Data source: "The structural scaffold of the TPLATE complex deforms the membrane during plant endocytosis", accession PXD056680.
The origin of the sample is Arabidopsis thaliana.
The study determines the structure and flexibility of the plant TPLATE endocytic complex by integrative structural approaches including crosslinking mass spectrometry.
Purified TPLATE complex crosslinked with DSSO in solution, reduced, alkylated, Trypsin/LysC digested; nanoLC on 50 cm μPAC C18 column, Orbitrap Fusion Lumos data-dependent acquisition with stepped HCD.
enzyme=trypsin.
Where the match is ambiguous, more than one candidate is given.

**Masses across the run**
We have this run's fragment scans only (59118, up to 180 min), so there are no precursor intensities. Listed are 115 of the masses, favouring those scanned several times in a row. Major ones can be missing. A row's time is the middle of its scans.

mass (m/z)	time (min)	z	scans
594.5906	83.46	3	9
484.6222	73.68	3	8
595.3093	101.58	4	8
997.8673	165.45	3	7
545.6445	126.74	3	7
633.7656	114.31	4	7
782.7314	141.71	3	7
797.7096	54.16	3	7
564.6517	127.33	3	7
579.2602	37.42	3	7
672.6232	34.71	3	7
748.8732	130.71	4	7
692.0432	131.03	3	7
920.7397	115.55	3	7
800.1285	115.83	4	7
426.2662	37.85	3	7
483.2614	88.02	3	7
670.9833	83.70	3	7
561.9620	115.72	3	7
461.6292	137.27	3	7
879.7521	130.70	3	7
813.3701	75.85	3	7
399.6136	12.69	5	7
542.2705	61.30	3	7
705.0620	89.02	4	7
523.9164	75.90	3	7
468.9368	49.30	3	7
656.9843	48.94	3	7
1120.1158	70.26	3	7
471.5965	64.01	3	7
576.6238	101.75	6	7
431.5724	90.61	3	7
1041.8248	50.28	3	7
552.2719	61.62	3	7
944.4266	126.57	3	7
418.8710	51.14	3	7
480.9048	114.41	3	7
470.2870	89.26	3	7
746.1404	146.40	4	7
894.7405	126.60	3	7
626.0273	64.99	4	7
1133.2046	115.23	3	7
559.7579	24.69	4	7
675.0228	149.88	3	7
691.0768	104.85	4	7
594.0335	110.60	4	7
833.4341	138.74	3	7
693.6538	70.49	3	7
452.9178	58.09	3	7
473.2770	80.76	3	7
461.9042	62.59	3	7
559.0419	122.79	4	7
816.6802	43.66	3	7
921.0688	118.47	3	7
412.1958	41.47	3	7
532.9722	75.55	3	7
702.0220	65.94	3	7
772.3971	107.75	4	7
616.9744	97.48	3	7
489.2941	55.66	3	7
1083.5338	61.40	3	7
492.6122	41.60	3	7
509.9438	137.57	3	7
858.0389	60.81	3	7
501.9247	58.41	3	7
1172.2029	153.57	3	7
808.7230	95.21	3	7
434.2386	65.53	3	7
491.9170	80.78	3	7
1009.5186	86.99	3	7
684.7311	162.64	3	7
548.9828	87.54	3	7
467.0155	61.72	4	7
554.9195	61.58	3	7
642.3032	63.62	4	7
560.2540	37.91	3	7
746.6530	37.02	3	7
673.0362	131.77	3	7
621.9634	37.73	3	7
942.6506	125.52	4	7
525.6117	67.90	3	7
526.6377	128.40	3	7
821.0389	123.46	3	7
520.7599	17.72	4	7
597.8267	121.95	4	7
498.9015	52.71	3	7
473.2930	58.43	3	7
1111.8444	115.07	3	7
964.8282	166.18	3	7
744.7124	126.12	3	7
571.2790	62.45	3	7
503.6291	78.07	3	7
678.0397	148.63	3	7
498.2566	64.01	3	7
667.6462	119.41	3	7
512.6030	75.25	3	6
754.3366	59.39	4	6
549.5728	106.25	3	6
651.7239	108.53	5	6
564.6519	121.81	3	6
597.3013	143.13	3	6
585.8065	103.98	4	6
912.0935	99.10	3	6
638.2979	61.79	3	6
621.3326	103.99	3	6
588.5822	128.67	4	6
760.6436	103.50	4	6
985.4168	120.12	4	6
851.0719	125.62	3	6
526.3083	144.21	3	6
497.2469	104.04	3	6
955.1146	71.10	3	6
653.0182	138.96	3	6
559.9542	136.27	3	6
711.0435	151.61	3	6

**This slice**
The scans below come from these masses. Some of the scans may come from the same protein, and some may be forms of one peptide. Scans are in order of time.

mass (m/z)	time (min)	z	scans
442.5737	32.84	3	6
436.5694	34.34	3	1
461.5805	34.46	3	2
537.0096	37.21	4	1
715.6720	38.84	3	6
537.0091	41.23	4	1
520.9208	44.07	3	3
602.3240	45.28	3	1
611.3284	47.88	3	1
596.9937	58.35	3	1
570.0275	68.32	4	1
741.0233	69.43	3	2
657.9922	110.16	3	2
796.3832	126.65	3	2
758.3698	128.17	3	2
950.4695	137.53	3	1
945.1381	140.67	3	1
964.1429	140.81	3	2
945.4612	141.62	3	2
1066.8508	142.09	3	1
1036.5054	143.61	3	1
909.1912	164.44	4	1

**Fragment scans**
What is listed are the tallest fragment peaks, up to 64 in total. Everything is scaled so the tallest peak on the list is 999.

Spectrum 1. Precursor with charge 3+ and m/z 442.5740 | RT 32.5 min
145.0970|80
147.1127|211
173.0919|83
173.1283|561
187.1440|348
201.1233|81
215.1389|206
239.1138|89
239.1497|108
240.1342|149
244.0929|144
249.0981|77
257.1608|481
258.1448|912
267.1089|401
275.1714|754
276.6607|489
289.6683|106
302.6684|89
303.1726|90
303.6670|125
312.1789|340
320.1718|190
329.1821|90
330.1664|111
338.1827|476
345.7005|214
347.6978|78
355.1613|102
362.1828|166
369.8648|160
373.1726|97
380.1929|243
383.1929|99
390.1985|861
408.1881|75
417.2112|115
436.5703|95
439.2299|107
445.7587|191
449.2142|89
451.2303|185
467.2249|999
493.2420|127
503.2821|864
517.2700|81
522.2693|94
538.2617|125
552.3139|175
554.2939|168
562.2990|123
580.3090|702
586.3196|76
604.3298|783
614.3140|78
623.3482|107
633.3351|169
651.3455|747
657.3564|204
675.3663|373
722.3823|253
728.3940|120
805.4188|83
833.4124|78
ID: SIHELAATLDQK
Match probability: 0.99
Lower-ranked matches: none close
Protein: SH3 domain-containing protein (AXX17_At2g06100, A0A178VS05)
Fragment ions:
y1+: 147.1127
y2+: 275.1714
y3+: 390.1985
y4+: 503.2821
y5+: 604.3298
y5++: 302.6684
y6+: 675.3663
b2+: 201.1233
b3+: 338.1827
b4+: 467.2249
b5+: 580.3090
b6+: 651.3455
b7+: 722.3823
y2-H2O+: 257.1608
y2-NH3+: 258.1448
y3-NH3+: 373.1726
y5-H2O+: 586.3196
y6-H2O+: 657.3564
y6-H2O++: 329.1821
y7-H2O+: 728.3940
y10-H2O++: 554.2939
b3-H2O+: 320.1718
b4-H2O+: 449.2142
b5-H2O+: 562.2990
b6-H2O+: 633.3351
b8-H2O+: 805.4188
b10-H2O++: 517.2700
a2+: 173.1283
a4+: 439.2299
a5+: 552.3139
a6+: 623.3482
precursor-H2O+++: 436.5703
internal AT-CO: 145.0970
internal AT: 173.0919
internal TL-CO: 187.1440
internal TL: 215.1389
internal HE-CO: 239.1138
internal DQ: 244.0929
internal HE-H2O: 249.0981
internal HE: 267.1089
internal TLD: 330.1664
internal IHE-H2O: 362.1828
internal IHE: 380.1929
internal HELA: 451.2303

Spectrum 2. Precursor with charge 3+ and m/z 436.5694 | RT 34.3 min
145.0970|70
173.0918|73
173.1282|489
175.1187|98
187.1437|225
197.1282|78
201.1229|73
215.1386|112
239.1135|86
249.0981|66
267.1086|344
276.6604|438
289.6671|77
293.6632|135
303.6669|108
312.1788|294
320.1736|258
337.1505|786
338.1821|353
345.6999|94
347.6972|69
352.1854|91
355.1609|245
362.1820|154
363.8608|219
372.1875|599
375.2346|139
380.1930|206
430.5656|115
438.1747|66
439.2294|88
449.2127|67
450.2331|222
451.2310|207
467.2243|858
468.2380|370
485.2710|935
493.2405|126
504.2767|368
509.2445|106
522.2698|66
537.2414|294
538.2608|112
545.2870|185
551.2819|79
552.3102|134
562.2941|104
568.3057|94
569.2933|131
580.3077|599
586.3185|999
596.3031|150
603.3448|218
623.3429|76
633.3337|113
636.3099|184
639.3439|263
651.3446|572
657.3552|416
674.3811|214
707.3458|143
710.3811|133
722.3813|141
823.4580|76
Relative to scan 1, the neutral mass is about 18.01 Da lighter. Shared peaks include that scan's b2+, b3+, b4+, b5+, b6+ and b7+. Moved by the same mass, divided by the ion's charge: scan 1's y3+ to 372.1875, y4+ to 485.2710, y5+ to 586.3185, y5++ to 293.6632, y6+ to 657.3552.
ID: SIHELAATLD[Dehydrated]QK
Match probability: 0.85
Lower-ranked matches: none close
Protein: SH3 domain-containing protein (AXX17_At2g06100, A0A178VS05)
Fragment ions:
y3+: 372.1875
y4+: 485.2710
y5+: 586.3185
y5++: 293.6632
y6+: 657.3552
b2+: 201.1229
b3+: 338.1821
b4+: 467.2243
b5+: 580.3077
b6+: 651.3446
b7+: 722.3813
y3-NH3+: 355.1609
y5-H2O+: 568.3057
y5-NH3+: 569.2933
y6-H2O+: 639.3439
y7-H2O+: 710.3811
y8-H2O+: 823.4580
y10-H2O++: 545.2870
b3-H2O+: 320.1736
b4-H2O+: 449.2127
b5-H2O+: 562.2941
b6-H2O+: 633.3337
a2+: 173.1282
a4+: 439.2294
a5+: 552.3102
precursor-H2O+++: 430.5656
internal AT-CO: 145.0970
internal AT: 173.0918
internal TL-CO: 187.1437
internal TL-H2O: 197.1282
internal TL: 215.1386
internal HE-CO: 239.1135
internal HE-H2O: 249.0981
internal HE: 267.1086
internal IHE-H2O: 362.1820
internal IHE: 380.1930
internal HELA: 451.2310

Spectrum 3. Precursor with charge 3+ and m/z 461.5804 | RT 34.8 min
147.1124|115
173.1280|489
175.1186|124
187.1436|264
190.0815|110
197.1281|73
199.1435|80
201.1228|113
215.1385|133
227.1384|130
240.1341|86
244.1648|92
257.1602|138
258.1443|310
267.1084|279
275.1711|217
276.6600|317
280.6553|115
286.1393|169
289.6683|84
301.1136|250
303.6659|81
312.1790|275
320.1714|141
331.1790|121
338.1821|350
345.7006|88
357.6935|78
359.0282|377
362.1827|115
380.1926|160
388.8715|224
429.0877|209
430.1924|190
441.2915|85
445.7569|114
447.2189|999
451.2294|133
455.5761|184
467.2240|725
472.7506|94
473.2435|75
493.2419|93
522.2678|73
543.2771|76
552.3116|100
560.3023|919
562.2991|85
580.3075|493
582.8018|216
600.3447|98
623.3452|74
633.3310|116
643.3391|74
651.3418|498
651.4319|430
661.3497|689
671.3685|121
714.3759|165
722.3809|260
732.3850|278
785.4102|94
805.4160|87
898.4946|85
Relative to scan 1, this peptide measures about 57.02 Da heavier. Recurring here: that scan's b2+, b3+, b4+, b5+, b6+, b7+, y1+ and y2+. Moved by the same mass, divided by the ion's charge: that scan's y3+ to 447.2189, y4+ to 560.3023, y5+ to 661.3497, y5++ to 331.1790, y6+ to 732.3850.
ID: SIHELAATLD[Carbamidomethyl]QK
Match probability: 0.90
Lower-ranked matches: none close
Protein: SH3 domain-containing protein (AXX17_At2g06100, A0A178VS05)
Fragment ions:
y1+: 147.1124
y2+: 275.1711
y3+: 447.2189
y4+: 560.3023
y4++: 280.6553
y5+: 661.3497
y5++: 331.1790
y6+: 732.3850
b2+: 201.1228
b3+: 338.1821
b4+: 467.2240
b5+: 580.3075
b6+: 651.3418
b7+: 722.3809
y2-H2O+: 257.1602
y2-NH3+: 258.1443
y3-NH3+: 430.1924
y4-NH3+: 543.2771
y5-H2O+: 643.3391
y6-H2O+: 714.3759
y6-H2O++: 357.6935
y7-H2O+: 785.4102
y8-H2O+: 898.4946
y10-H2O++: 582.8018
b3-H2O+: 320.1714
b5-H2O+: 562.2991
b6-H2O+: 633.3310
b8-H2O+: 805.4160
a2+: 173.1280
a5+: 552.3116
a6+: 623.3452
precursor-H2O+++: 455.5761
internal TL-CO: 187.1436
internal TL-H2O: 197.1281
internal TL: 215.1385
internal HE: 267.1084
internal LD[Carbamidomethyl]: 286.1393
internal D[Carbamidomethyl]Q: 301.1136
internal IHE-H2O: 362.1827
internal IHE: 380.1926
internal HELA: 451.2294

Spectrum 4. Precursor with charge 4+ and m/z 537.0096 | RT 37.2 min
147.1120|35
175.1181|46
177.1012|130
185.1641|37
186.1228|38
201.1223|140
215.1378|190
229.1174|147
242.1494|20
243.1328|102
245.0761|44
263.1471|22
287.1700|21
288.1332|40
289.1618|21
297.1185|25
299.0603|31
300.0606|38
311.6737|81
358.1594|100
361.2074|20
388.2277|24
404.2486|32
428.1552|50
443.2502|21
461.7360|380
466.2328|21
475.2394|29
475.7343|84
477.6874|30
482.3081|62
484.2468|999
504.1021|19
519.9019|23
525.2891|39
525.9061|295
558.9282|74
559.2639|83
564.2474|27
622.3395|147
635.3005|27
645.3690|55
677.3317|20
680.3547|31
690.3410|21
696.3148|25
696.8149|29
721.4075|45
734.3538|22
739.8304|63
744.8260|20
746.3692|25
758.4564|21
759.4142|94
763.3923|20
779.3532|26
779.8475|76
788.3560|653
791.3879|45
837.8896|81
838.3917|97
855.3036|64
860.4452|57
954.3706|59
ID: LEDIVPSSH[Carbamidomethyl]NC[Carbamidomethyl]DVPHVNR
Match probability: 0.65
Lower-ranked matches: LEDIVPSSHNC[Carbamidomethyl]D[Carbamidomethyl]VPHVNR (0.05)
Protein: Eukaryotic translation initiation factor 5A-2 (ELF5A-2, Q93VP3) (or a close relative), if the peptide is right
Fragment ions (top candidate):
y1+: 175.1181
y2+: 289.1618
y3+: 388.2277
y4+: 525.2891
y4++: 263.1471
y5+: 622.3395
y5++: 311.6737
y6+: 721.4075
y6++: 361.2074
y11++: 696.3148
y12++: 739.8304
y13++: 788.3560
y13+++: 525.9061
y14++: 837.8896
y14+++: 558.9282
b2+: 243.1328
b3+: 358.1594
y13-H2O++: 779.3532
y13-NH3++: 779.8475
a2+: 215.1378
y14+++ isotope: 559.2639
y11++ isotope: 696.8149
y14++ isotope: 838.3917

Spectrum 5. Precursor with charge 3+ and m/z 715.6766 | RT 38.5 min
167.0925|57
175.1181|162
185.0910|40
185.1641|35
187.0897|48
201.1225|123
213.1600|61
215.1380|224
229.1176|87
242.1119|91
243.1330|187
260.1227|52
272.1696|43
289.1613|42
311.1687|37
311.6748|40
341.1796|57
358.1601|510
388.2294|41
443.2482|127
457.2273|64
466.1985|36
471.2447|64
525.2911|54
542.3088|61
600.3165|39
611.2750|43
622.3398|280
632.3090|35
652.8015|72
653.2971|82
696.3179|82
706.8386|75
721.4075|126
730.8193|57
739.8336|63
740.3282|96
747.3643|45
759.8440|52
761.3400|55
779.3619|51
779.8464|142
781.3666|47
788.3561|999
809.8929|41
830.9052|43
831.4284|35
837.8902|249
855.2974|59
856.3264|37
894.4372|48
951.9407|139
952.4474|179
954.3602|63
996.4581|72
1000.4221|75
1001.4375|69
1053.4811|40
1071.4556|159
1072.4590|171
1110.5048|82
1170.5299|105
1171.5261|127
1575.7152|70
ID: LEDIVPSSH[Carbamidomethyl]NC[Carbamidomethyl]DVPHVNR
Match probability: 0.90
Lower-ranked matches: none close
Protein: Eukaryotic translation initiation factor 5A-2 (ELF5A-2, Q93VP3) (or a close relative)
Fragment ions:
y1+: 175.1181
y2+: 289.1613
y3+: 388.2294
y4+: 525.2911
y5+: 622.3398
y5++: 311.6748
y6+: 721.4075
y8+: 996.4581
y9+: 1110.5048
y10++: 652.8015
y11++: 696.3179
y12++: 739.8336
y13+: 1575.7152
y13++: 788.3561
y14++: 837.8902
y15++: 894.4372
y16++: 951.9407
b2+: 243.1330
b3+: 358.1601
b4+: 471.2447
y12-H2O++: 730.8193
y13-H2O++: 779.3619
y13-NH3++: 779.8464
a2+: 215.1380
a4+: 443.2482
internal PS: 185.0910
internal IV-CO: 185.1641
internal DI-CO: 201.1225
internal IV: 213.1600
internal DI: 229.1176
internal EDIV: 457.2273
y10++ isotope: 653.2971
y16++ isotope: 952.4474

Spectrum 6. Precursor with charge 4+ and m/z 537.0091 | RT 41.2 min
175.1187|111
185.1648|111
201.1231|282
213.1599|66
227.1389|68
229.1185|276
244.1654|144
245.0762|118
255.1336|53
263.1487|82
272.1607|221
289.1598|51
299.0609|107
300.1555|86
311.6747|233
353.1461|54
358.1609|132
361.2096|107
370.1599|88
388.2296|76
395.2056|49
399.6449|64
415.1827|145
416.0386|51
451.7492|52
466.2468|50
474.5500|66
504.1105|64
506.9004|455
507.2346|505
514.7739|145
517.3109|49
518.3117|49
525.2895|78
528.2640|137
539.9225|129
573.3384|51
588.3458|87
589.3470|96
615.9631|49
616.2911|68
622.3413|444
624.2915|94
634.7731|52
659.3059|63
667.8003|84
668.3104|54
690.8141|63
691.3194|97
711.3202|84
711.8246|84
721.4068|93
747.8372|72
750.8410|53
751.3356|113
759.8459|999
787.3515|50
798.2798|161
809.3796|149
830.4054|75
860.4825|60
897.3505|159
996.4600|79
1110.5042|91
Same neutral mass as scan 5, in a different charge state, but 3 min later. A modification may sit on another residue here, which would move the fragments between the two sites. Recurring here: that scan's y2+, y3+, y4+, y5+, y5++, y6+, y8+ and y9+.
ID: [Carbamidomethyl]-LEDIVPSSHNC[Carbamidomethyl]DVPHVNR
Match probability: 0.55
Lower-ranked matches: LE[Carbamidomethyl]DIVPSSHNC[Carbamidomethyl]DVPHVNR (0.15)
Protein: Eukaryotic translation initiation factor 5A-2 (ELF5A-2, Q93VP3) (or a close relative), if the peptide is right
Fragment ions (top candidate):
y1+: 175.1187
y2+: 289.1598
y3+: 388.2296
y4+: 525.2895
y4++: 263.1487
y5+: 622.3413
y5++: 311.6747
y6+: 721.4068
y6++: 361.2096
y8+: 996.4600
y9+: 1110.5042
y10++: 624.2915
y11++: 667.8003
y12++: 711.3202
y12+++: 474.5500
y13++: 759.8459
y13+++: 506.9004
y14++: 809.3796
y14+++: 539.9225
y16+++: 615.9631
b2+: 300.1555
b3+: 415.1827
b4+: 528.2640
y13-H2O++: 750.8410
y13-NH3++: 751.3356
a2+: 272.1607
internal IV-CO: 185.1648
internal DI-CO: 201.1231
internal IV: 213.1599
internal DI: 229.1185
internal ED: 245.0762
internal EDI: 358.1609
y13+++ isotope: 507.2346
y12++ isotope: 711.8246

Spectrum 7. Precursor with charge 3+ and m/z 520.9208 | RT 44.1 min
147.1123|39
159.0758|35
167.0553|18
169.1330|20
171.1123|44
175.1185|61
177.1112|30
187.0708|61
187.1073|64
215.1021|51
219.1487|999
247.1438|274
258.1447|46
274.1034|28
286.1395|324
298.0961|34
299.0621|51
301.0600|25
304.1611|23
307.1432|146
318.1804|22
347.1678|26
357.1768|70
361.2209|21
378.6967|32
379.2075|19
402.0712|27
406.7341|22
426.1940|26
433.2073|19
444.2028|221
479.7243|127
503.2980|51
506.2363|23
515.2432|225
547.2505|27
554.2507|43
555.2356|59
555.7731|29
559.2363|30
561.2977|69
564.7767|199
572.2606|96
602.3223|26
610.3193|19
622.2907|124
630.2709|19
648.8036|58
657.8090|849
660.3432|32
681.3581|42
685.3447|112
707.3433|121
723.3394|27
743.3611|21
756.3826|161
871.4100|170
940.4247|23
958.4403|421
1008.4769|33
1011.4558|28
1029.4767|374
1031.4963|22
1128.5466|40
ID: FVADVASDALQHC[Carbamidomethyl]K
Match probability: 0.99
Lower-ranked matches: none close
Protein: Transcription initiation factor TFIID subunit 10 (TAF10, O04173)
Fragment ions:
y1+: 147.1123
y2+: 307.1432
y3+: 444.2028
y4+: 572.2606
y5+: 685.3447
y6+: 756.3826
y6++: 378.6967
y7+: 871.4100
y8+: 958.4403
y8++: 479.7243
y9+: 1029.4767
y9++: 515.2432
y10+: 1128.5466
y10++: 564.7767
y11++: 622.2907
y12++: 657.8090
y13++: 707.3433
b2+: 247.1438
b3+: 318.1804
b4+: 433.2073
y3-H2O+: 426.1940
y4-H2O+: 554.2507
y4-NH3+: 555.2356
y8-H2O+: 940.4247
y9-H2O++: 506.2363
y10-H2O++: 555.7731
y12-H2O++: 648.8036
a2+: 219.1487
internal AS: 159.0758
internal VA: 171.1123
internal AD: 187.0708
internal DV-CO: 187.1073
internal DV: 215.1021
internal VAS: 258.1447
internal ASD: 274.1034
internal VAD: 286.1395
internal HC[Carbamidomethyl]: 298.0961
internal ADVA: 357.1768
internal LQH: 379.2075

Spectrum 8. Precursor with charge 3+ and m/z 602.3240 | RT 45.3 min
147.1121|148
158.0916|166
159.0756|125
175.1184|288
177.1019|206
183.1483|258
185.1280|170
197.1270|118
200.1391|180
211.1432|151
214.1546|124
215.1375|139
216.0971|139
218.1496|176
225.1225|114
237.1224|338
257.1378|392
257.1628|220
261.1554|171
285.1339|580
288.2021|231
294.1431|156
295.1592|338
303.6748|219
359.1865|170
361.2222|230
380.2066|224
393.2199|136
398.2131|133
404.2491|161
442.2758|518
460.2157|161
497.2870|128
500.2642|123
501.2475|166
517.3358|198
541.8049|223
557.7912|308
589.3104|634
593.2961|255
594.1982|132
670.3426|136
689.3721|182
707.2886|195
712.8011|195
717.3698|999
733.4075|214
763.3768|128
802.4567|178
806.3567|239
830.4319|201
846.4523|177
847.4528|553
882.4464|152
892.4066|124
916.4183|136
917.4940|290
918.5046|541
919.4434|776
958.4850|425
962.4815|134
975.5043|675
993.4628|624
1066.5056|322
ID: RATLM[Oxidation]QIQNDTISVAK
Match probability: 0.99
Lower-ranked matches: none close
Protein: SH3 domain-containing protein (AXX17_At2g06100, A0A178VS05)
Fragment ions:
y1+: 147.1121
y2+: 218.1496
y4+: 404.2491
y5+: 517.3358
y7+: 733.4075
y8+: 847.4528
y9+: 975.5043
b4+: 442.2758
b5+: 589.3104
b5++: 295.1592
b6+: 717.3698
b6++: 359.1865
y2-H2O+: 200.1391
y9-NH3+: 958.4850
a6+: 689.3721

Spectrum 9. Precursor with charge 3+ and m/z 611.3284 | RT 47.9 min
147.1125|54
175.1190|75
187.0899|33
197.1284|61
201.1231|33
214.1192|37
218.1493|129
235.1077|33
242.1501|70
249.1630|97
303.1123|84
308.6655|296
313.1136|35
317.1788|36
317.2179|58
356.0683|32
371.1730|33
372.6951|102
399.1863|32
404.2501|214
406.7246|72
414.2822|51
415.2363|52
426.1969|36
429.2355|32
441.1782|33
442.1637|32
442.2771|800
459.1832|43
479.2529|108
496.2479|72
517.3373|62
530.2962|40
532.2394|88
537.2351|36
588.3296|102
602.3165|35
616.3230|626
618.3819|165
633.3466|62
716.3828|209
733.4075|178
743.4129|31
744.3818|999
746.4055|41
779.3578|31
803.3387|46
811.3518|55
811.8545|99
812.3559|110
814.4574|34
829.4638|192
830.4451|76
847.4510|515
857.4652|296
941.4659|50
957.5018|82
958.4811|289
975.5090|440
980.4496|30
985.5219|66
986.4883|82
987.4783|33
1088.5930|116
ID: none found

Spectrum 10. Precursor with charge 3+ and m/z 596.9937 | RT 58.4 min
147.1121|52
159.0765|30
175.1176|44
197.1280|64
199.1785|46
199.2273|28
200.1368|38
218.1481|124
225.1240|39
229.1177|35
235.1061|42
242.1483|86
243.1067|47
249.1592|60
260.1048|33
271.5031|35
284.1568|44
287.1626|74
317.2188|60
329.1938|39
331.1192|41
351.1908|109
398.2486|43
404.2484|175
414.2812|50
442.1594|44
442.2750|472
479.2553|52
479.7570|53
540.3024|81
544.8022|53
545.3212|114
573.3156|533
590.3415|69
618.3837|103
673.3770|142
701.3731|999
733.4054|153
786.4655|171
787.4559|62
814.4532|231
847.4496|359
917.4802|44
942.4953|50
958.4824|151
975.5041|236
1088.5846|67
Against scan 8, this peptide measures about 15.99 Da lighter. Shared peaks include scan 8's b4+, y1+, y2+, y4+, y7+, y8+ and y9+. Moved by the same mass, divided by the ion's charge: scan 8's b5+ to 573.3156, b5++ to 287.1626, b6+ to 701.3731, b6++ to 351.1908.
ID: RATLMQIQNDTISVAK
Match probability: 0.99
Lower-ranked matches: none close
Protein: SH3 domain-containing protein (AXX17_At2g06100, A0A178VS05)
Fragment ions:
y1+: 147.1121
y2+: 218.1481
y3+: 317.2188
y4+: 404.2484
y6+: 618.3837
y7+: 733.4054
y8+: 847.4496
y9+: 975.5041
y10+: 1088.5846
y10++: 544.8022
b3+: 329.1938
b4+: 442.2750
b5+: 573.3156
b5++: 287.1626
b6+: 701.3731
b6++: 351.1908
b7+: 814.4532
y2-H2O+: 200.1368
y9-NH3+: 958.4824
y9-H2O++: 479.2553
a4+: 414.2812
a5+: 545.3212
a6+: 673.3770
a7+: 786.4655
internal QI: 242.1483
internal QN: 243.1067
internal MQ: 260.1048
y9-H2O++ isotope: 479.7570

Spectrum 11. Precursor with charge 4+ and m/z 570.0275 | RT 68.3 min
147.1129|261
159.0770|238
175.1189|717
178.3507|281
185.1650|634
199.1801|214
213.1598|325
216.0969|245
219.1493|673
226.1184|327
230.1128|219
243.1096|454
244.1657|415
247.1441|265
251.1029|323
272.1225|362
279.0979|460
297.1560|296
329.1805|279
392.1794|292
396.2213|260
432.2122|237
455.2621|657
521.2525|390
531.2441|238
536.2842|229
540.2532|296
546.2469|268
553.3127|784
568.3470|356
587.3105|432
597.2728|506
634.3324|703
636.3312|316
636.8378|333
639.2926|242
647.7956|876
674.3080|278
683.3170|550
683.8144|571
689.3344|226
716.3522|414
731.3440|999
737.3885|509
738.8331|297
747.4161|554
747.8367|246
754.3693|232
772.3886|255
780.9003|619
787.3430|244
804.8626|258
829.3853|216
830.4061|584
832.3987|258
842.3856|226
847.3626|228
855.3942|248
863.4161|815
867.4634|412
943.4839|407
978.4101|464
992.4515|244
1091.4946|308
ID: IVNQLTNEATNSEFEFH[Carbamidomethyl]AR
Match probability: 0.70
Lower-ranked matches: none close
Protein: SH3 domain-containing protein (AXX17_At2g06100, A0A178VS05), if the peptide is right
Fragment ions:
y1+: 175.1189
y4+: 587.3105
y5+: 716.3522
y6+: 863.4161
y6++: 432.2122
y7+: 992.4515
y8++: 540.2532
y9++: 597.2728
y10++: 647.7956
y11++: 683.3170
y12++: 747.8367
y13++: 804.8626
y14++: 855.3942
b2+: 213.1598
b4+: 455.2621
b5+: 568.3470
y8-H2O++: 531.2441
y10-NH3++: 639.2926
y11-H2O++: 674.3080
y12-H2O++: 738.8331
a2+: 185.1650
internal LTN: 329.1805
y11++ isotope: 683.8144

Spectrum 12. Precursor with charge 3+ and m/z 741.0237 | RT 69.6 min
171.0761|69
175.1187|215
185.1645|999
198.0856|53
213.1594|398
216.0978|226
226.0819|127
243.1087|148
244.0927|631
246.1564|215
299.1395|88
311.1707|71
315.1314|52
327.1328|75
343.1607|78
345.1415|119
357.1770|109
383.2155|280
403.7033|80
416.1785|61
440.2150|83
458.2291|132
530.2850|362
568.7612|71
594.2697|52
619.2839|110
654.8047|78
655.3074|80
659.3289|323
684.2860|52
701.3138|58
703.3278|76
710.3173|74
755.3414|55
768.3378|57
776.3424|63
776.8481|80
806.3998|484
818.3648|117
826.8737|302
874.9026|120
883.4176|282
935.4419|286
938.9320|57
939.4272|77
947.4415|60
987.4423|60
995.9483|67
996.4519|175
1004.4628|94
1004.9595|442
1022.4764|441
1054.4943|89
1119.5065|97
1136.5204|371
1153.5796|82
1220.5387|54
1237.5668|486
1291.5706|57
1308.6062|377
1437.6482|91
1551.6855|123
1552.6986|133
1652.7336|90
ID: IVN[Deamidated]QLTNEATNSEFEFHAR
Match probability: 0.95
Lower-ranked matches: none close
Protein: SH3 domain-containing protein (AXX17_At2g06100, A0A178VS05)
Fragment ions:
y1+: 175.1187
y2+: 246.1564
y3+: 383.2155
y4+: 530.2850
y5+: 659.3289
y6+: 806.3998
y6++: 403.7033
y7+: 935.4419
y8+: 1022.4764
y9+: 1136.5204
y9++: 568.7612
y10+: 1237.5668
y10++: 619.2839
y11+: 1308.6062
y11++: 654.8047
y12+: 1437.6482
y13+: 1551.6855
y13++: 776.3424
y14+: 1652.7336
y14++: 826.8737
y15++: 883.4176
y16++: 947.4415
y17++: 1004.9595
y18++: 1054.4943
y18+++: 703.3278
b2+: 213.1594
y8-H2O+: 1004.4628
y9-NH3+: 1119.5065
y10-NH3+: 1220.5387
y11-NH3+: 1291.5706
y12-H2O++: 710.3173
y14-NH3++: 818.3648
y15-NH3++: 874.9026
y16-NH3++: 938.9320
y17-H2O++: 995.9483
y17-NH3++: 996.4519
a2+: 185.1645
internal TN: 216.0978
internal N[Deamidated]Q: 244.0927
internal NEA: 315.1314
internal TNE-H2O: 327.1328
internal VN[Deamidated]Q: 343.1607
internal TNE: 345.1415
internal N[Deamidated]QL: 357.1770
internal TNEA: 416.1785
internal N[Deamidated]QLT: 458.2291
y11++ isotope: 655.3074
y13++ isotope: 776.8481
y16-NH3++ isotope: 939.4272
y13+ isotope: 1552.6986

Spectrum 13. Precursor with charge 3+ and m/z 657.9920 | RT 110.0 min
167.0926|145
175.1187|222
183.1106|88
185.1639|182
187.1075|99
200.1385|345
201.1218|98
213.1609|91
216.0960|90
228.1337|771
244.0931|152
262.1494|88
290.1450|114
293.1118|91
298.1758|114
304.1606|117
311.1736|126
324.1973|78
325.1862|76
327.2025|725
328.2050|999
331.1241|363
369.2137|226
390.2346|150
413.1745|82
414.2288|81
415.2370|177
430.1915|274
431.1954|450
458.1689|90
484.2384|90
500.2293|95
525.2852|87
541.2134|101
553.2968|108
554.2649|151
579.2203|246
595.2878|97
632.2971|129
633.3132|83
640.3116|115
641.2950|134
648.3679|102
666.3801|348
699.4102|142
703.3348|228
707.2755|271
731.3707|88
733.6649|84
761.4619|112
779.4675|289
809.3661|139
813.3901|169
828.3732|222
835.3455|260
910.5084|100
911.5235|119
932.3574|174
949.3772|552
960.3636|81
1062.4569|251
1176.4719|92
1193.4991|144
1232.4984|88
ID: PSLAPSLLMLNQQC[Carbamidomethyl]EDR
Match probability: 0.99
Lower-ranked matches: none close
Protein: SH3 domain-containing protein (AXX17_At2g06100, A0A178VS05)
Fragment ions:
y1+: 175.1187
y2+: 290.1450
y4+: 579.2203
y5+: 707.2755
y7+: 949.3772
y8+: 1062.4569
y9+: 1193.4991
b3+: 298.1758
b4+: 369.2137
b6+: 553.2968
b7+: 666.3801
b8+: 779.4675
b9+: 910.5084
y7-NH3+: 932.3574
y9-NH3+: 1176.4719
b7-H2O+: 648.3679
b8-H2O+: 761.4619

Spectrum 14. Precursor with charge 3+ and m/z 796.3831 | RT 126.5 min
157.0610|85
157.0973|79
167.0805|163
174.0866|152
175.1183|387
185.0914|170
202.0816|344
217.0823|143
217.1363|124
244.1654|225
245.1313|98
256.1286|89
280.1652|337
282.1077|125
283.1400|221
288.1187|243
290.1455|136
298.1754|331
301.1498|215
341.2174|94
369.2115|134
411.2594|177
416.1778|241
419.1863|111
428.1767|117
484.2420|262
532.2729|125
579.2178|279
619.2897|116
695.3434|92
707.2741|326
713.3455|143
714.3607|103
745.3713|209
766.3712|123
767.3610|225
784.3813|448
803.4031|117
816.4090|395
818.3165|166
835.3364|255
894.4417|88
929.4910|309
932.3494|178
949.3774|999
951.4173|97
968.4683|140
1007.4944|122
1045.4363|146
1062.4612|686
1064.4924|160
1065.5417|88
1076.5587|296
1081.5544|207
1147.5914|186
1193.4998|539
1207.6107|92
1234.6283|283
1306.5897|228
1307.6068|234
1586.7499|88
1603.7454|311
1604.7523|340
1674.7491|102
Compared with scan 13, this peptide measures about 415.17 Da heavier. Recurring here: that scan's y1+, y2+, y4+, y5+, y7+, y8+ and y9+. Moved by the same mass: scan 13's b3+ to 713.3455 (b7+ here), b4+ to 784.3813 (b8+ here), b6+ to 968.4683 (b10+ here), b7+ to 1081.5544 (b11+ here).
ID: NSVDPSLAPSLLMLNQQC[Carbamidomethyl]EDR
Match probability: 0.99
Lower-ranked matches: none close
Protein: SH3 domain-containing protein (AXX17_At2g06100, A0A178VS05)
Fragment ions:
y1+: 175.1183
y2+: 290.1455
y3+: 419.1863
y4+: 579.2178
y5+: 707.2741
y6+: 835.3364
y7+: 949.3774
y8+: 1062.4612
y9+: 1193.4998
y10+: 1306.5897
y13+: 1603.7454
y15++: 894.4417
b2+: 202.0816
b3+: 301.1498
b4+: 416.1778
b7+: 713.3455
b8+: 784.3813
b10+: 968.4683
b11+: 1081.5544
y7-NH3+: 932.3494
y8-NH3+: 1045.4363
b3-H2O+: 283.1400
b8-H2O+: 766.3712
b8-NH3+: 767.3610
a2+: 174.0866
internal PS-CO: 157.0973
internal PS-H2O: 167.0805
internal PS: 185.0914
internal LM-CO: 217.1363
internal LM: 245.1313
internal APS: 256.1286
internal PSL-H2O: 280.1652
internal PSL: 298.1754
internal PSLA: 369.2115
internal PSLL: 411.2594
y13+ isotope: 1604.7523

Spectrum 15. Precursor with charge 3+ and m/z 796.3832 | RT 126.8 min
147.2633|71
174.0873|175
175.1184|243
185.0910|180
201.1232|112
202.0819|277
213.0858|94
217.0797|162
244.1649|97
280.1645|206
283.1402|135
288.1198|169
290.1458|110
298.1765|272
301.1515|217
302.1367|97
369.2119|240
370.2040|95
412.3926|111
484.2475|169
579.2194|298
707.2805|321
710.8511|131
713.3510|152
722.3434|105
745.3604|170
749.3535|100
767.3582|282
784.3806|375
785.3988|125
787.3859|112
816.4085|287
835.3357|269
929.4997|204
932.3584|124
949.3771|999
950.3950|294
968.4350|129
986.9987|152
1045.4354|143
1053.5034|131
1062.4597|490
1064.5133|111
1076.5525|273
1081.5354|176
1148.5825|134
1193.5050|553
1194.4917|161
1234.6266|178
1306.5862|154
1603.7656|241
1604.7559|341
Same precursor as scan 14 and at about the same time. Shared peaks include that scan's y4+, y5+, y6+, y7+, y8+, y9+, y10+ and y13+.
ID: NSVDPSLAPSLLMLNQQC[Carbamidomethyl]EDR
Match probability: 0.99
Lower-ranked matches: none close
Protein: SH3 domain-containing protein (AXX17_At2g06100, A0A178VS05)
Fragment ions:
y1+: 175.1184
y2+: 290.1458
y4+: 579.2194
y5+: 707.2805
y6+: 835.3357
y7+: 949.3771
y8+: 1062.4597
y9+: 1193.5050
y10+: 1306.5862
y13+: 1603.7656
b2+: 202.0819
b3+: 301.1515
b7+: 713.3510
b8+: 784.3806
b11+: 1081.5354
y7-NH3+: 932.3584
y8-NH3+: 1045.4354
b3-H2O+: 283.1402
b8-NH3+: 767.3582
b11-NH3+: 1064.5133
a2+: 174.0873
internal PS: 185.0910
internal SL: 201.1232
internal DP: 213.0858
internal PSL-H2O: 280.1645
internal PSL: 298.1765
internal SVD: 302.1367
internal PSLA: 369.2119
internal LNQQ: 484.2475
y13+ isotope: 1604.7559

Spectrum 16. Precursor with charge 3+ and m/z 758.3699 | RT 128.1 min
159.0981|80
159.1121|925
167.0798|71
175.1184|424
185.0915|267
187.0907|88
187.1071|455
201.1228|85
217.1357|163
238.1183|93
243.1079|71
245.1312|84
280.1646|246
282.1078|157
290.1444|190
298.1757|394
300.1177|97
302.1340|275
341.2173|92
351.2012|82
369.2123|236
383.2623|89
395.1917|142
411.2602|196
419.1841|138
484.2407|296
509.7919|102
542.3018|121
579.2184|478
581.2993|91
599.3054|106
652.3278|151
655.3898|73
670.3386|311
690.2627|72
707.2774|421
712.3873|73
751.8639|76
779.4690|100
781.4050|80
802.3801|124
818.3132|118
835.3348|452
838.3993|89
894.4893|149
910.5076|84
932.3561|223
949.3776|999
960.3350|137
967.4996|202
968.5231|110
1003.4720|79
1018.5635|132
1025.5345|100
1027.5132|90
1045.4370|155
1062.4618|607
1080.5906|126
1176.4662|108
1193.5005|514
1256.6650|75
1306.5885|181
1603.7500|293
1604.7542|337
Against scan 14, this peptide measures about 114.04 Da lighter. Shared peaks include scan 14's y4+, y5+, y6+, y7+, y8+, y9+, y10+ and y13+. Shifted by that mass: scan 14's b3+ to 187.1071 (b2+ here), b4+ to 302.1340 (b3+ here), b7+ to 599.3054 (b6+ here), b8+ to 670.3386 (b7+ here), b11+ to 967.4996 (b10+ here).
ID: SVDPSLAPSLLMLNQQC[Carbamidomethyl]EDR
Match probability: 0.99
Lower-ranked matches: none close
Protein: SH3 domain-containing protein (AXX17_At2g06100, A0A178VS05)
Fragment ions:
y1+: 175.1184
y2+: 290.1444
y3+: 419.1841
y4+: 579.2184
y5+: 707.2774
y6+: 835.3348
y7+: 949.3776
y8+: 1062.4618
y9+: 1193.5005
y10+: 1306.5885
y13+: 1603.7500
y13++: 802.3801
b2+: 187.1071
b3+: 302.1340
b6+: 599.3054
b7+: 670.3386
b10+: 967.4996
b11+: 1080.5906
y6-NH3+: 818.3132
y7-NH3+: 932.3561
y8-NH3+: 1045.4370
y9-NH3+: 1176.4662
b7-H2O+: 652.3278
a2+: 159.1121
internal PS-H2O: 167.0798
internal PS: 185.0915
internal SL: 201.1228
internal LM-CO: 217.1357
internal NQ: 243.1079
internal LM: 245.1312
internal PSL-H2O: 280.1646
internal DPS-H2O: 282.1078
internal PSL: 298.1757
internal DPS: 300.1177
internal PSLA: 369.2123
internal PSLL: 411.2602
internal PSLLM: 542.3018
y13+ isotope: 1604.7542

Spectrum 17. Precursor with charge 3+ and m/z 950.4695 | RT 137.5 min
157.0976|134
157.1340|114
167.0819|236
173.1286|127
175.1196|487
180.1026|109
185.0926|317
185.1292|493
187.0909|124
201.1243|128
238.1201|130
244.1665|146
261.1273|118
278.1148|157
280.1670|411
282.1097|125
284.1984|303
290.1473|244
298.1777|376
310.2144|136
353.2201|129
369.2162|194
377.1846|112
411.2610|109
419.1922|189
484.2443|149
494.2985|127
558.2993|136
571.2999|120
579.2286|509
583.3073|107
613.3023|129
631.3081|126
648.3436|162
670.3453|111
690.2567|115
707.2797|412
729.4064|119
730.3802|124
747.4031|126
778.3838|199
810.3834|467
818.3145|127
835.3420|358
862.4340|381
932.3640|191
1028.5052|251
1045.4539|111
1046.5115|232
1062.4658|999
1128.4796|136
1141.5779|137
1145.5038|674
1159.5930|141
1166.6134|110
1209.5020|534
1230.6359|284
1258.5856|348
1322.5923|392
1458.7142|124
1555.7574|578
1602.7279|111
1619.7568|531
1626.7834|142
Compared with scan 15, the neutral mass is about 462.26 Da heavier. Shared peaks include scan 15's y1+, y2+, y4+, y5+, y6+ and y8+.
ID: LAVYNSVDPSLAPSLLM[Oxidation]LNQQC[Carbamidomethyl]EDR
Match probability: 0.99
Lower-ranked matches: none close
Protein: SH3 domain-containing protein (AXX17_At2g06100, A0A178VS05)
Fragment ions:
y1+: 175.1196
y2+: 290.1473
y3+: 419.1922
y4+: 579.2286
y5+: 707.2797
y6+: 835.3420
y8+: 1062.4658
y9+: 1209.5020
y10+: 1322.5923
y13+: 1619.7568
y13++: 810.3834
b2+: 185.1292
b3+: 284.1984
b6+: 648.3436
b7+: 747.4031
b8+: 862.4340
b10+: 1046.5115
b11+: 1159.5930
b12+: 1230.6359
y5-NH3+: 690.2567
y6-NH3+: 818.3145
y7-NH3+: 932.3640
y9-CH4SO+: 1145.5038
y10-CH4SO+: 1258.5856
y12-CH4SO+: 1458.7142
y13-CH4SO+: 1555.7574
y13-NH3+: 1602.7279
y13-CH4SO++: 778.3838
b6-NH3+: 631.3081
b7-NH3+: 730.3802
b10-H2O+: 1028.5052
a2+: 157.1340
internal PS-CO: 157.0976
internal PS-H2O: 167.0819
internal SL-CO: 173.1286
internal PS: 185.0926
internal SL: 201.1243
internal LM[Oxidation]: 261.1273
internal YN: 278.1148
internal PSL-H2O: 280.1670
internal PSL: 298.1777
internal PSLA: 369.2162
internal VYN: 377.1846
internal PSLL: 411.2610
internal PSLLM[Oxidation]: 558.2993

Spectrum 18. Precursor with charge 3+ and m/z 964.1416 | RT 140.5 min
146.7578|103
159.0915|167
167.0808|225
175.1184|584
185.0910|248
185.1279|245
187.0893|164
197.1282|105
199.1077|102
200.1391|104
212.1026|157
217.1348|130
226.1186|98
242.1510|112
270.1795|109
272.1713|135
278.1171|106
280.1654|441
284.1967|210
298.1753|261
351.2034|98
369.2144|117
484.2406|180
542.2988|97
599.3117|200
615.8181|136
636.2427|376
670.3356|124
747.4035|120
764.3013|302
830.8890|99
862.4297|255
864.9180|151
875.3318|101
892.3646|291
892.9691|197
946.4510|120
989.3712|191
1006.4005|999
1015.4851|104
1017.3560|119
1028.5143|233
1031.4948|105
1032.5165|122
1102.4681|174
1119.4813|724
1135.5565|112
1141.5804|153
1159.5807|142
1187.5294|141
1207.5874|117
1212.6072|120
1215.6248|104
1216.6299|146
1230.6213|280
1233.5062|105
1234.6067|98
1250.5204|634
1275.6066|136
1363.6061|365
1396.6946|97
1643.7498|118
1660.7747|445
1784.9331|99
ID: LAVYNSVDPSLAPSLLMLNQQC[Carbamidomethyl]E[Carbamidomethyl]DR
Match probability: 0.50
Lower-ranked matches: LAVYNSVDPSLAPSLLMLNQQC[Carbamidomethyl]ED[Carbamidomethyl]R (0.25)
Protein: SH3 domain-containing protein (AXX17_At2g06100, A0A178VS05), if the peptide is right
Fragment ions (top candidate):
y1+: 175.1184
y4+: 636.2427
y5+: 764.3013
y6+: 892.3646
y7+: 1006.4005
y8+: 1119.4813
y9+: 1250.5204
y10+: 1363.6061
y13+: 1660.7747
y13++: 830.8890
b2+: 185.1279
b3+: 284.1967
b7+: 747.4035
b8+: 862.4297
b12+: 1230.6213
y6-NH3+: 875.3318
y7-NH3+: 989.3712
y8-NH3+: 1102.4681
y9-NH3+: 1233.5062
y13-NH3+: 1643.7498
b10-H2O+: 1028.5143
b11-H2O+: 1141.5804
b14-H2O+: 1396.6946
internal PS-H2O: 167.0808
internal PS: 185.0910
internal PSL-H2O: 280.1654
internal PSL: 298.1753
internal PSLA: 369.2144
internal PSLLM: 542.2988

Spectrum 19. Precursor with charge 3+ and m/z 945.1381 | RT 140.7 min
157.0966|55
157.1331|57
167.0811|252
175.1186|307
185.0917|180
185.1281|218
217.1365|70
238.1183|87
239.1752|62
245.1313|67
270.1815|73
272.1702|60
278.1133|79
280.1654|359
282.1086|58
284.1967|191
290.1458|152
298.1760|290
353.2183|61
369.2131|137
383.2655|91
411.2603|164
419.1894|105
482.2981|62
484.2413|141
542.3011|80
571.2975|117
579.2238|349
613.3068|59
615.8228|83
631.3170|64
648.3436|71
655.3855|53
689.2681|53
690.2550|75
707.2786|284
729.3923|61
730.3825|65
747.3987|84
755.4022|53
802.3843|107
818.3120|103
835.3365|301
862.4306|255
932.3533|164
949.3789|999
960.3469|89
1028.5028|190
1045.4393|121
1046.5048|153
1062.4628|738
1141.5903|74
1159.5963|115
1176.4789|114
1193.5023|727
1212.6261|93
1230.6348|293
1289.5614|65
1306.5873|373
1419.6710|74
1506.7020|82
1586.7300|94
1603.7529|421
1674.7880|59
Against scan 17, the neutral mass is about 15.99 Da lighter. Recurring here: scan 17's b12+, y1+, y2+, y3+, y4+, y5+, y6+ and y8+. Shifted by that mass, divided by the ion's charge: scan 17's y9+ to 1193.5023, y10+ to 1306.5873, y13+ to 1603.7529, y13++ to 802.3843.
ID: LAVYNSVDPSLAPSLLMLNQQC[Carbamidomethyl]EDR
Match probability: 0.99
Lower-ranked matches: none close
Protein: SH3 domain-containing protein (AXX17_At2g06100, A0A178VS05)
Fragment ions:
y1+: 175.1186
y2+: 290.1458
y3+: 419.1894
y4+: 579.2238
y5+: 707.2786
y6+: 835.3365
y7+: 949.3789
y8+: 1062.4628
y9+: 1193.5023
y10+: 1306.5873
y11+: 1419.6710
y12+: 1506.7020
y13+: 1603.7529
y13++: 802.3843
y14+: 1674.7880
b2+: 185.1281
b3+: 284.1967
b7+: 747.3987
b8+: 862.4306
b10+: 1046.5048
b11+: 1159.5963
b12+: 1230.6348
y5-H2O+: 689.2681
y5-NH3+: 690.2550
y6-NH3+: 818.3120
y7-NH3+: 932.3533
y8-NH3+: 1045.4393
y9-NH3+: 1176.4789
y10-NH3+: 1289.5614
y13-NH3+: 1586.7300
b7-H2O+: 729.3923
b7-NH3+: 730.3825
b10-H2O+: 1028.5028
b11-H2O+: 1141.5903
b12-H2O+: 1212.6261
a2+: 157.1331
internal PS-CO: 157.0966
internal PS-H2O: 167.0811
internal PS: 185.0917
internal LM-CO: 217.1365
internal LM: 245.1313
internal YN: 278.1133
internal PSL-H2O: 280.1654
internal PSL: 298.1760
internal PSLA: 369.2131
internal PSLL: 411.2603
internal PSLLM: 542.3011
internal PSLLML: 655.3855

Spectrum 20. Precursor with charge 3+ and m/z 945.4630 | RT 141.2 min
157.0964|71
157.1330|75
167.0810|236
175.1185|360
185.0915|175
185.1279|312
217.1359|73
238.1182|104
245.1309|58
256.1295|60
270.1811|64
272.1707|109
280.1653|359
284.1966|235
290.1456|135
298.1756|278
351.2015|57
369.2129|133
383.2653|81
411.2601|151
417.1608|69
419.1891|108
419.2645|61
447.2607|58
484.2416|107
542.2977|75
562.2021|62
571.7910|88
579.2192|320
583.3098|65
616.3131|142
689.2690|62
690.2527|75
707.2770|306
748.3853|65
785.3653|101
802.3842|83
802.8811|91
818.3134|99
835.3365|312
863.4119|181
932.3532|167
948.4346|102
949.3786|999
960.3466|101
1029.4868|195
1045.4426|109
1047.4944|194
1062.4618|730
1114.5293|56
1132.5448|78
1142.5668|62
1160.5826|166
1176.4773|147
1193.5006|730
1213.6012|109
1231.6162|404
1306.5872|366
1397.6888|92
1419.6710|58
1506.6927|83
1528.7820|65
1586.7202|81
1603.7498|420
Against scan 19, the neutral mass is about 0.97 Da heavier. The peaks in common include scan 19's y7+, y8+, y9+, y10+, y11+, y12+, y13+ and y13++. Moved by the same mass: scan 19's b7+ to 748.3853, b8+ to 863.4119, b10+ to 1047.4944, b11+ to 1160.5826, b12+ to 1231.6162.
ID: LAVYN[Deamidated]SVDPSLAPSLLMLNQQC[Carbamidomethyl]EDR
Match probability: 0.95
Lower-ranked matches: none close
Protein: SH3 domain-containing protein (AXX17_At2g06100, A0A178VS05)
Fragment ions:
y1+: 175.1185
y2+: 290.1456
y3+: 419.1891
y4+: 579.2192
y5+: 707.2770
y6+: 835.3365
y7+: 949.3786
y8+: 1062.4618
y9+: 1193.5006
y10+: 1306.5872
y11+: 1419.6710
y12+: 1506.6927
y13+: 1603.7498
y13++: 802.3842
b2+: 185.1279
b3+: 284.1966
b4+: 447.2607
b7+: 748.3853
b8+: 863.4119
b10+: 1047.4944
b11+: 1160.5826
b12+: 1231.6162
b15+: 1528.7820
y5-H2O+: 689.2690
y5-NH3+: 690.2527
y6-NH3+: 818.3134
y7-NH3+: 932.3532
y8-NH3+: 1045.4426
y9-NH3+: 1176.4773
y13-NH3+: 1586.7202
b10-H2O+: 1029.4868
b11-H2O+: 1142.5668
b12-H2O+: 1213.6012
b14-H2O+: 1397.6888
a2+: 157.1330
a4+: 419.2645
internal PS-CO: 157.0964
internal PS-H2O: 167.0810
internal PS: 185.0915
internal LM-CO: 217.1359
internal APS-H2O: 238.1182
internal LM: 245.1309
internal APS: 256.1295
internal PSL-H2O: 280.1653
internal PSL: 298.1756
internal PSLA: 369.2129
internal PSLL: 411.2601
internal N[Deamidated]SVD: 417.1608
internal PSLLM: 542.2977
y13++ isotope: 802.8811

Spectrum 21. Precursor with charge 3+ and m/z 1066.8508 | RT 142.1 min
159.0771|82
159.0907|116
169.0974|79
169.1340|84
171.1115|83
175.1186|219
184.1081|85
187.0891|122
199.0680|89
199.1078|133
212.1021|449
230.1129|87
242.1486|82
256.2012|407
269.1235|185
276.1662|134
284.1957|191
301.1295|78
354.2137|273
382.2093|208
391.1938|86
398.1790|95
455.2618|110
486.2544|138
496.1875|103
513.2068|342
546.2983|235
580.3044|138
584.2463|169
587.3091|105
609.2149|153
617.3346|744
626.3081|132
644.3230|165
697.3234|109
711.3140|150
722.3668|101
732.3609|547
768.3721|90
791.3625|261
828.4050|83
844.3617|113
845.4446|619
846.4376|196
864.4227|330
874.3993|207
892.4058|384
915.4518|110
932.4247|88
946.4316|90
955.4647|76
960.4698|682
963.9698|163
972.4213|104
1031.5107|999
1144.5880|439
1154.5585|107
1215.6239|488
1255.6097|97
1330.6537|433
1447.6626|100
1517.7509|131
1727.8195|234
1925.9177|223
ID: [Carbamidomethyl]-ILSDTGM[Oxidation]TPGGGIPTPNWDALADIDAGGGVTR
Match probability: 0.85
Lower-ranked matches: none close
Protein: SH3 domain-containing protein (AXX17_At2g06100, A0A178VS05)
Fragment ions:
y1+: 175.1186
y2+: 276.1662
y6+: 546.2983
y7+: 617.3346
y8+: 732.3609
y9+: 845.4446
y10+: 960.4698
y11+: 1031.5107
y12+: 1144.5880
y13+: 1215.6239
y14+: 1330.6537
y17+: 1727.8195
y17++: 864.4227
y19+: 1925.9177
b1+: 171.1115
b2+: 284.1957
b4+: 486.2544
b6+: 644.3230
b7+: 791.3625
b8+: 892.4058
b6-H2O+: 626.3081
b8-CH4SO+: 828.4050
b8-H2O+: 874.3993
a2+: 256.2012
internal TG: 159.0771
internal PN-CO: 184.1081
internal TP: 199.1078
internal PN: 212.1021
internal PGGG: 269.1235
internal NW: 301.1295
internal PGGGI: 382.2093
internal PNW: 398.1790
internal PNWD: 513.2068
internal PNWDA: 584.2463
internal PNWDAL: 697.3234
immonium W: 159.0907

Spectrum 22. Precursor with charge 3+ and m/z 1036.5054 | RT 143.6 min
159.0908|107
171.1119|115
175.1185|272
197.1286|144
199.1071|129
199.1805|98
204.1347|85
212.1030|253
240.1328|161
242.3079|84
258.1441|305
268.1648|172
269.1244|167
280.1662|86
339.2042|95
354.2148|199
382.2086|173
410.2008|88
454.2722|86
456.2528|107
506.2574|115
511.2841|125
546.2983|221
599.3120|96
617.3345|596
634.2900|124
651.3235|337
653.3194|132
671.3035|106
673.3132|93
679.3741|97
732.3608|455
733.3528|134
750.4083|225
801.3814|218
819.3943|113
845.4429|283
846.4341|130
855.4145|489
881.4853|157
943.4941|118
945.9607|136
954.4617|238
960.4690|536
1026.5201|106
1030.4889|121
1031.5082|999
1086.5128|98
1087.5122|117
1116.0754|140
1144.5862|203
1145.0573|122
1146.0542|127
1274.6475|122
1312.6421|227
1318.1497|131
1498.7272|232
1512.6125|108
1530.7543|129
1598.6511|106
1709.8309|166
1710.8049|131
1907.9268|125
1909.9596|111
ID: ILSDTGMTPGGGIPTPNWD[Dehydrated]ALADIDAGGGVTR
Match probability: 0.40
Lower-ranked matches: none close
Protein: SH3 domain-containing protein (AXX17_At2g06100, A0A178VS05), if the peptide is right
Fragment ions:
y1+: 175.1185
y6+: 546.2983
y7+: 617.3345
y8+: 732.3608
y9+: 845.4429
y10+: 960.4690
y11+: 1031.5082
y12+: 1144.5862
y14+: 1312.6421
y15+: 1498.7272
y17+: 1709.8309
y17++: 855.4145
y19+: 1907.9268
y19++: 954.4617
y24++: 1145.0573
b8+: 819.3943
b11+: 1030.4889
b12+: 1087.5122
y13-H2O++: 599.3120
y19-NH3++: 945.9607
b8-H2O+: 801.3814
a2+: 199.1805
internal GI: 171.1119
internal TP: 199.1071
internal PN: 212.1030
internal GVT-H2O: 240.1328
internal GVT: 258.1441
internal GIP: 268.1648
internal PGGG: 269.1244
internal PGGGI: 382.2086
internal PTPN: 410.2008
immonium W: 159.0908

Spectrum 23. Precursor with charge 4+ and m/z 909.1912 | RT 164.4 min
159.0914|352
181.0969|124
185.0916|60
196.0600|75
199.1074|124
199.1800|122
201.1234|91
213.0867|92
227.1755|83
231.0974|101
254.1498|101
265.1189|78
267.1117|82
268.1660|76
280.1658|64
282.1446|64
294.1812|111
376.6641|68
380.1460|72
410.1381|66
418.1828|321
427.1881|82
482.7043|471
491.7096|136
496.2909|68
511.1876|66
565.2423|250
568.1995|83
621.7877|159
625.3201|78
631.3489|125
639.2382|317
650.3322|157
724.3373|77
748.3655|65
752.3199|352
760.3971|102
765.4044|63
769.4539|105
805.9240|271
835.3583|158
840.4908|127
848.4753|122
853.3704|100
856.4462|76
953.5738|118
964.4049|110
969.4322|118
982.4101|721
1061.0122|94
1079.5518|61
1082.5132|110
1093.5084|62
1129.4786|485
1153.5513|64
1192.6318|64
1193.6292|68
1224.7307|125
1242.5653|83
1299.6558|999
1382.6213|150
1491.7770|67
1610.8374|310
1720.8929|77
ID: HEDDAALTEFLASLMDYTPTIPDDLVEHYLAK
Match probability: 0.90
Lower-ranked matches: none close
Protein: Transcription initiation factor TFIID subunit 10 (TAF10, O04173)
Fragment ions:
y6+: 760.3971
y11+: 1299.6558
y11++: 650.3322
y14+: 1610.8374
y14++: 805.9240
y15++: 856.4462
y18++: 1061.0122
b2+: 267.1117
b5+: 568.1995
b6+: 639.2382
b7+: 752.3199
b7++: 376.6641
b8+: 853.3704
b8++: 427.1881
b9+: 982.4101
b9++: 491.7096
b10+: 1129.4786
b10++: 565.2423
b11+: 1242.5653
b11++: 621.7877
y2-NH3+: 201.1234
b8-H2O+: 835.3583
b8-H2O++: 418.1828
b9-H2O+: 964.4049
b9-H2O++: 482.7043
b13-H2O+: 1382.6213
internal TP-H2O: 181.0969
internal PD-CO: 185.0916
internal TP: 199.1074
internal PD: 213.0867
internal TE: 231.0974
internal YT: 265.1189
internal DYT: 380.1460
internal MDY: 410.1381
internal MDYT: 511.1876

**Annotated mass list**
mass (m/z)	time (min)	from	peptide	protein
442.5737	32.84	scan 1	SIHELAATLDQK	SH3 domain-containing protein (A0A178VS05)
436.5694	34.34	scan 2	SIHELAATLD[Dehydrated]QK	SH3 domain-containing protein (A0A178VS05)
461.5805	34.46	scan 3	SIHELAATLD[Carbamidomethyl]QK	SH3 domain-containing protein (A0A178VS05)
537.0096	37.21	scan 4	LEDIVPSSH[Carbamidomethyl]NC[Carbamidomethyl]DVPHVNR (uncertain)	ELF5A-2 (or a close relative), if the peptide is right
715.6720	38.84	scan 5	LEDIVPSSH[Carbamidomethyl]NC[Carbamidomethyl]DVPHVNR	ELF5A-2 (or a close relative)
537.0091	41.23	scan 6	[Carbamidomethyl]-LEDIVPSSHNC[Carbamidomethyl]DVPHVNR (uncertain)	ELF5A-2 (or a close relative), if the peptide is right
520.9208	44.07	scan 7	FVADVASDALQHC[Carbamidomethyl]K	TAF10
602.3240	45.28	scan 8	RATLM[Oxidation]QIQNDTISVAK	SH3 domain-containing protein (A0A178VS05)
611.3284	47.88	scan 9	unknown	-
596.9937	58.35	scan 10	RATLMQIQNDTISVAK	SH3 domain-containing protein (A0A178VS05)
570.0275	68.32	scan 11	IVNQLTNEATNSEFEFH[Carbamidomethyl]AR (uncertain)	SH3 domain-containing protein (A0A178VS05), if the peptide is right
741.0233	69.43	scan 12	IVN[Deamidated]QLTNEATNSEFEFHAR	SH3 domain-containing protein (A0A178VS05)
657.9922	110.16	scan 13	PSLAPSLLMLNQQC[Carbamidomethyl]EDR	SH3 domain-containing protein (A0A178VS05)
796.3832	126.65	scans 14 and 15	NSVDPSLAPSLLMLNQQC[Carbamidomethyl]EDR	SH3 domain-containing protein (A0A178VS05)
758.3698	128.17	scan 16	SVDPSLAPSLLMLNQQC[Carbamidomethyl]EDR	SH3 domain-containing protein (A0A178VS05)
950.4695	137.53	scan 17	LAVYNSVDPSLAPSLLM[Oxidation]LNQQC[Carbamidomethyl]EDR	SH3 domain-containing protein (A0A178VS05)
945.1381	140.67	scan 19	LAVYNSVDPSLAPSLLMLNQQC[Carbamidomethyl]EDR	SH3 domain-containing protein (A0A178VS05)
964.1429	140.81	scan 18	LAVYNSVDPSLAPSLLMLNQQC[Carbamidomethyl]E[Carbamidomethyl]DR (only a guess)	SH3 domain-containing protein (A0A178VS05), if the peptide is right
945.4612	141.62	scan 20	LAVYN[Deamidated]SVDPSLAPSLLMLNQQC[Carbamidomethyl]EDR	SH3 domain-containing protein (A0A178VS05)
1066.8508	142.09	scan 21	[Carbamidomethyl]-ILSDTGM[Oxidation]TPGGGIPTPNWDALADIDAGGGVTR	SH3 domain-containing protein (A0A178VS05)
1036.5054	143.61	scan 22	ILSDTGMTPGGGIPTPNWD[Dehydrated]ALADIDAGGGVTR (only a guess)	SH3 domain-containing protein (A0A178VS05), if the peptide is right
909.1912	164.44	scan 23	HEDDAALTEFLASLMDYTPTIPDDLVEHYLAK	TAF10

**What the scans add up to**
- Scans 1, 2, 3, 8, 10, 12, 13, 14, 15, 16, 17, 19, 20 and 21: 8 peptides of SH3 domain-containing protein (AXX17_At2g06100, A0A178VS05). These scans cover residues 64-79, 109-120, 134-158, 171-202 and 209-227 of its 1196 residues. Scans 11, 18 and 22 may belong here too.
- Scans 7 and 23: 2 peptides of Transcription initiation factor TFIID subunit 10 (TAF10, O04173). These scans cover residues 12-43 and 64-77 of its 134 residues.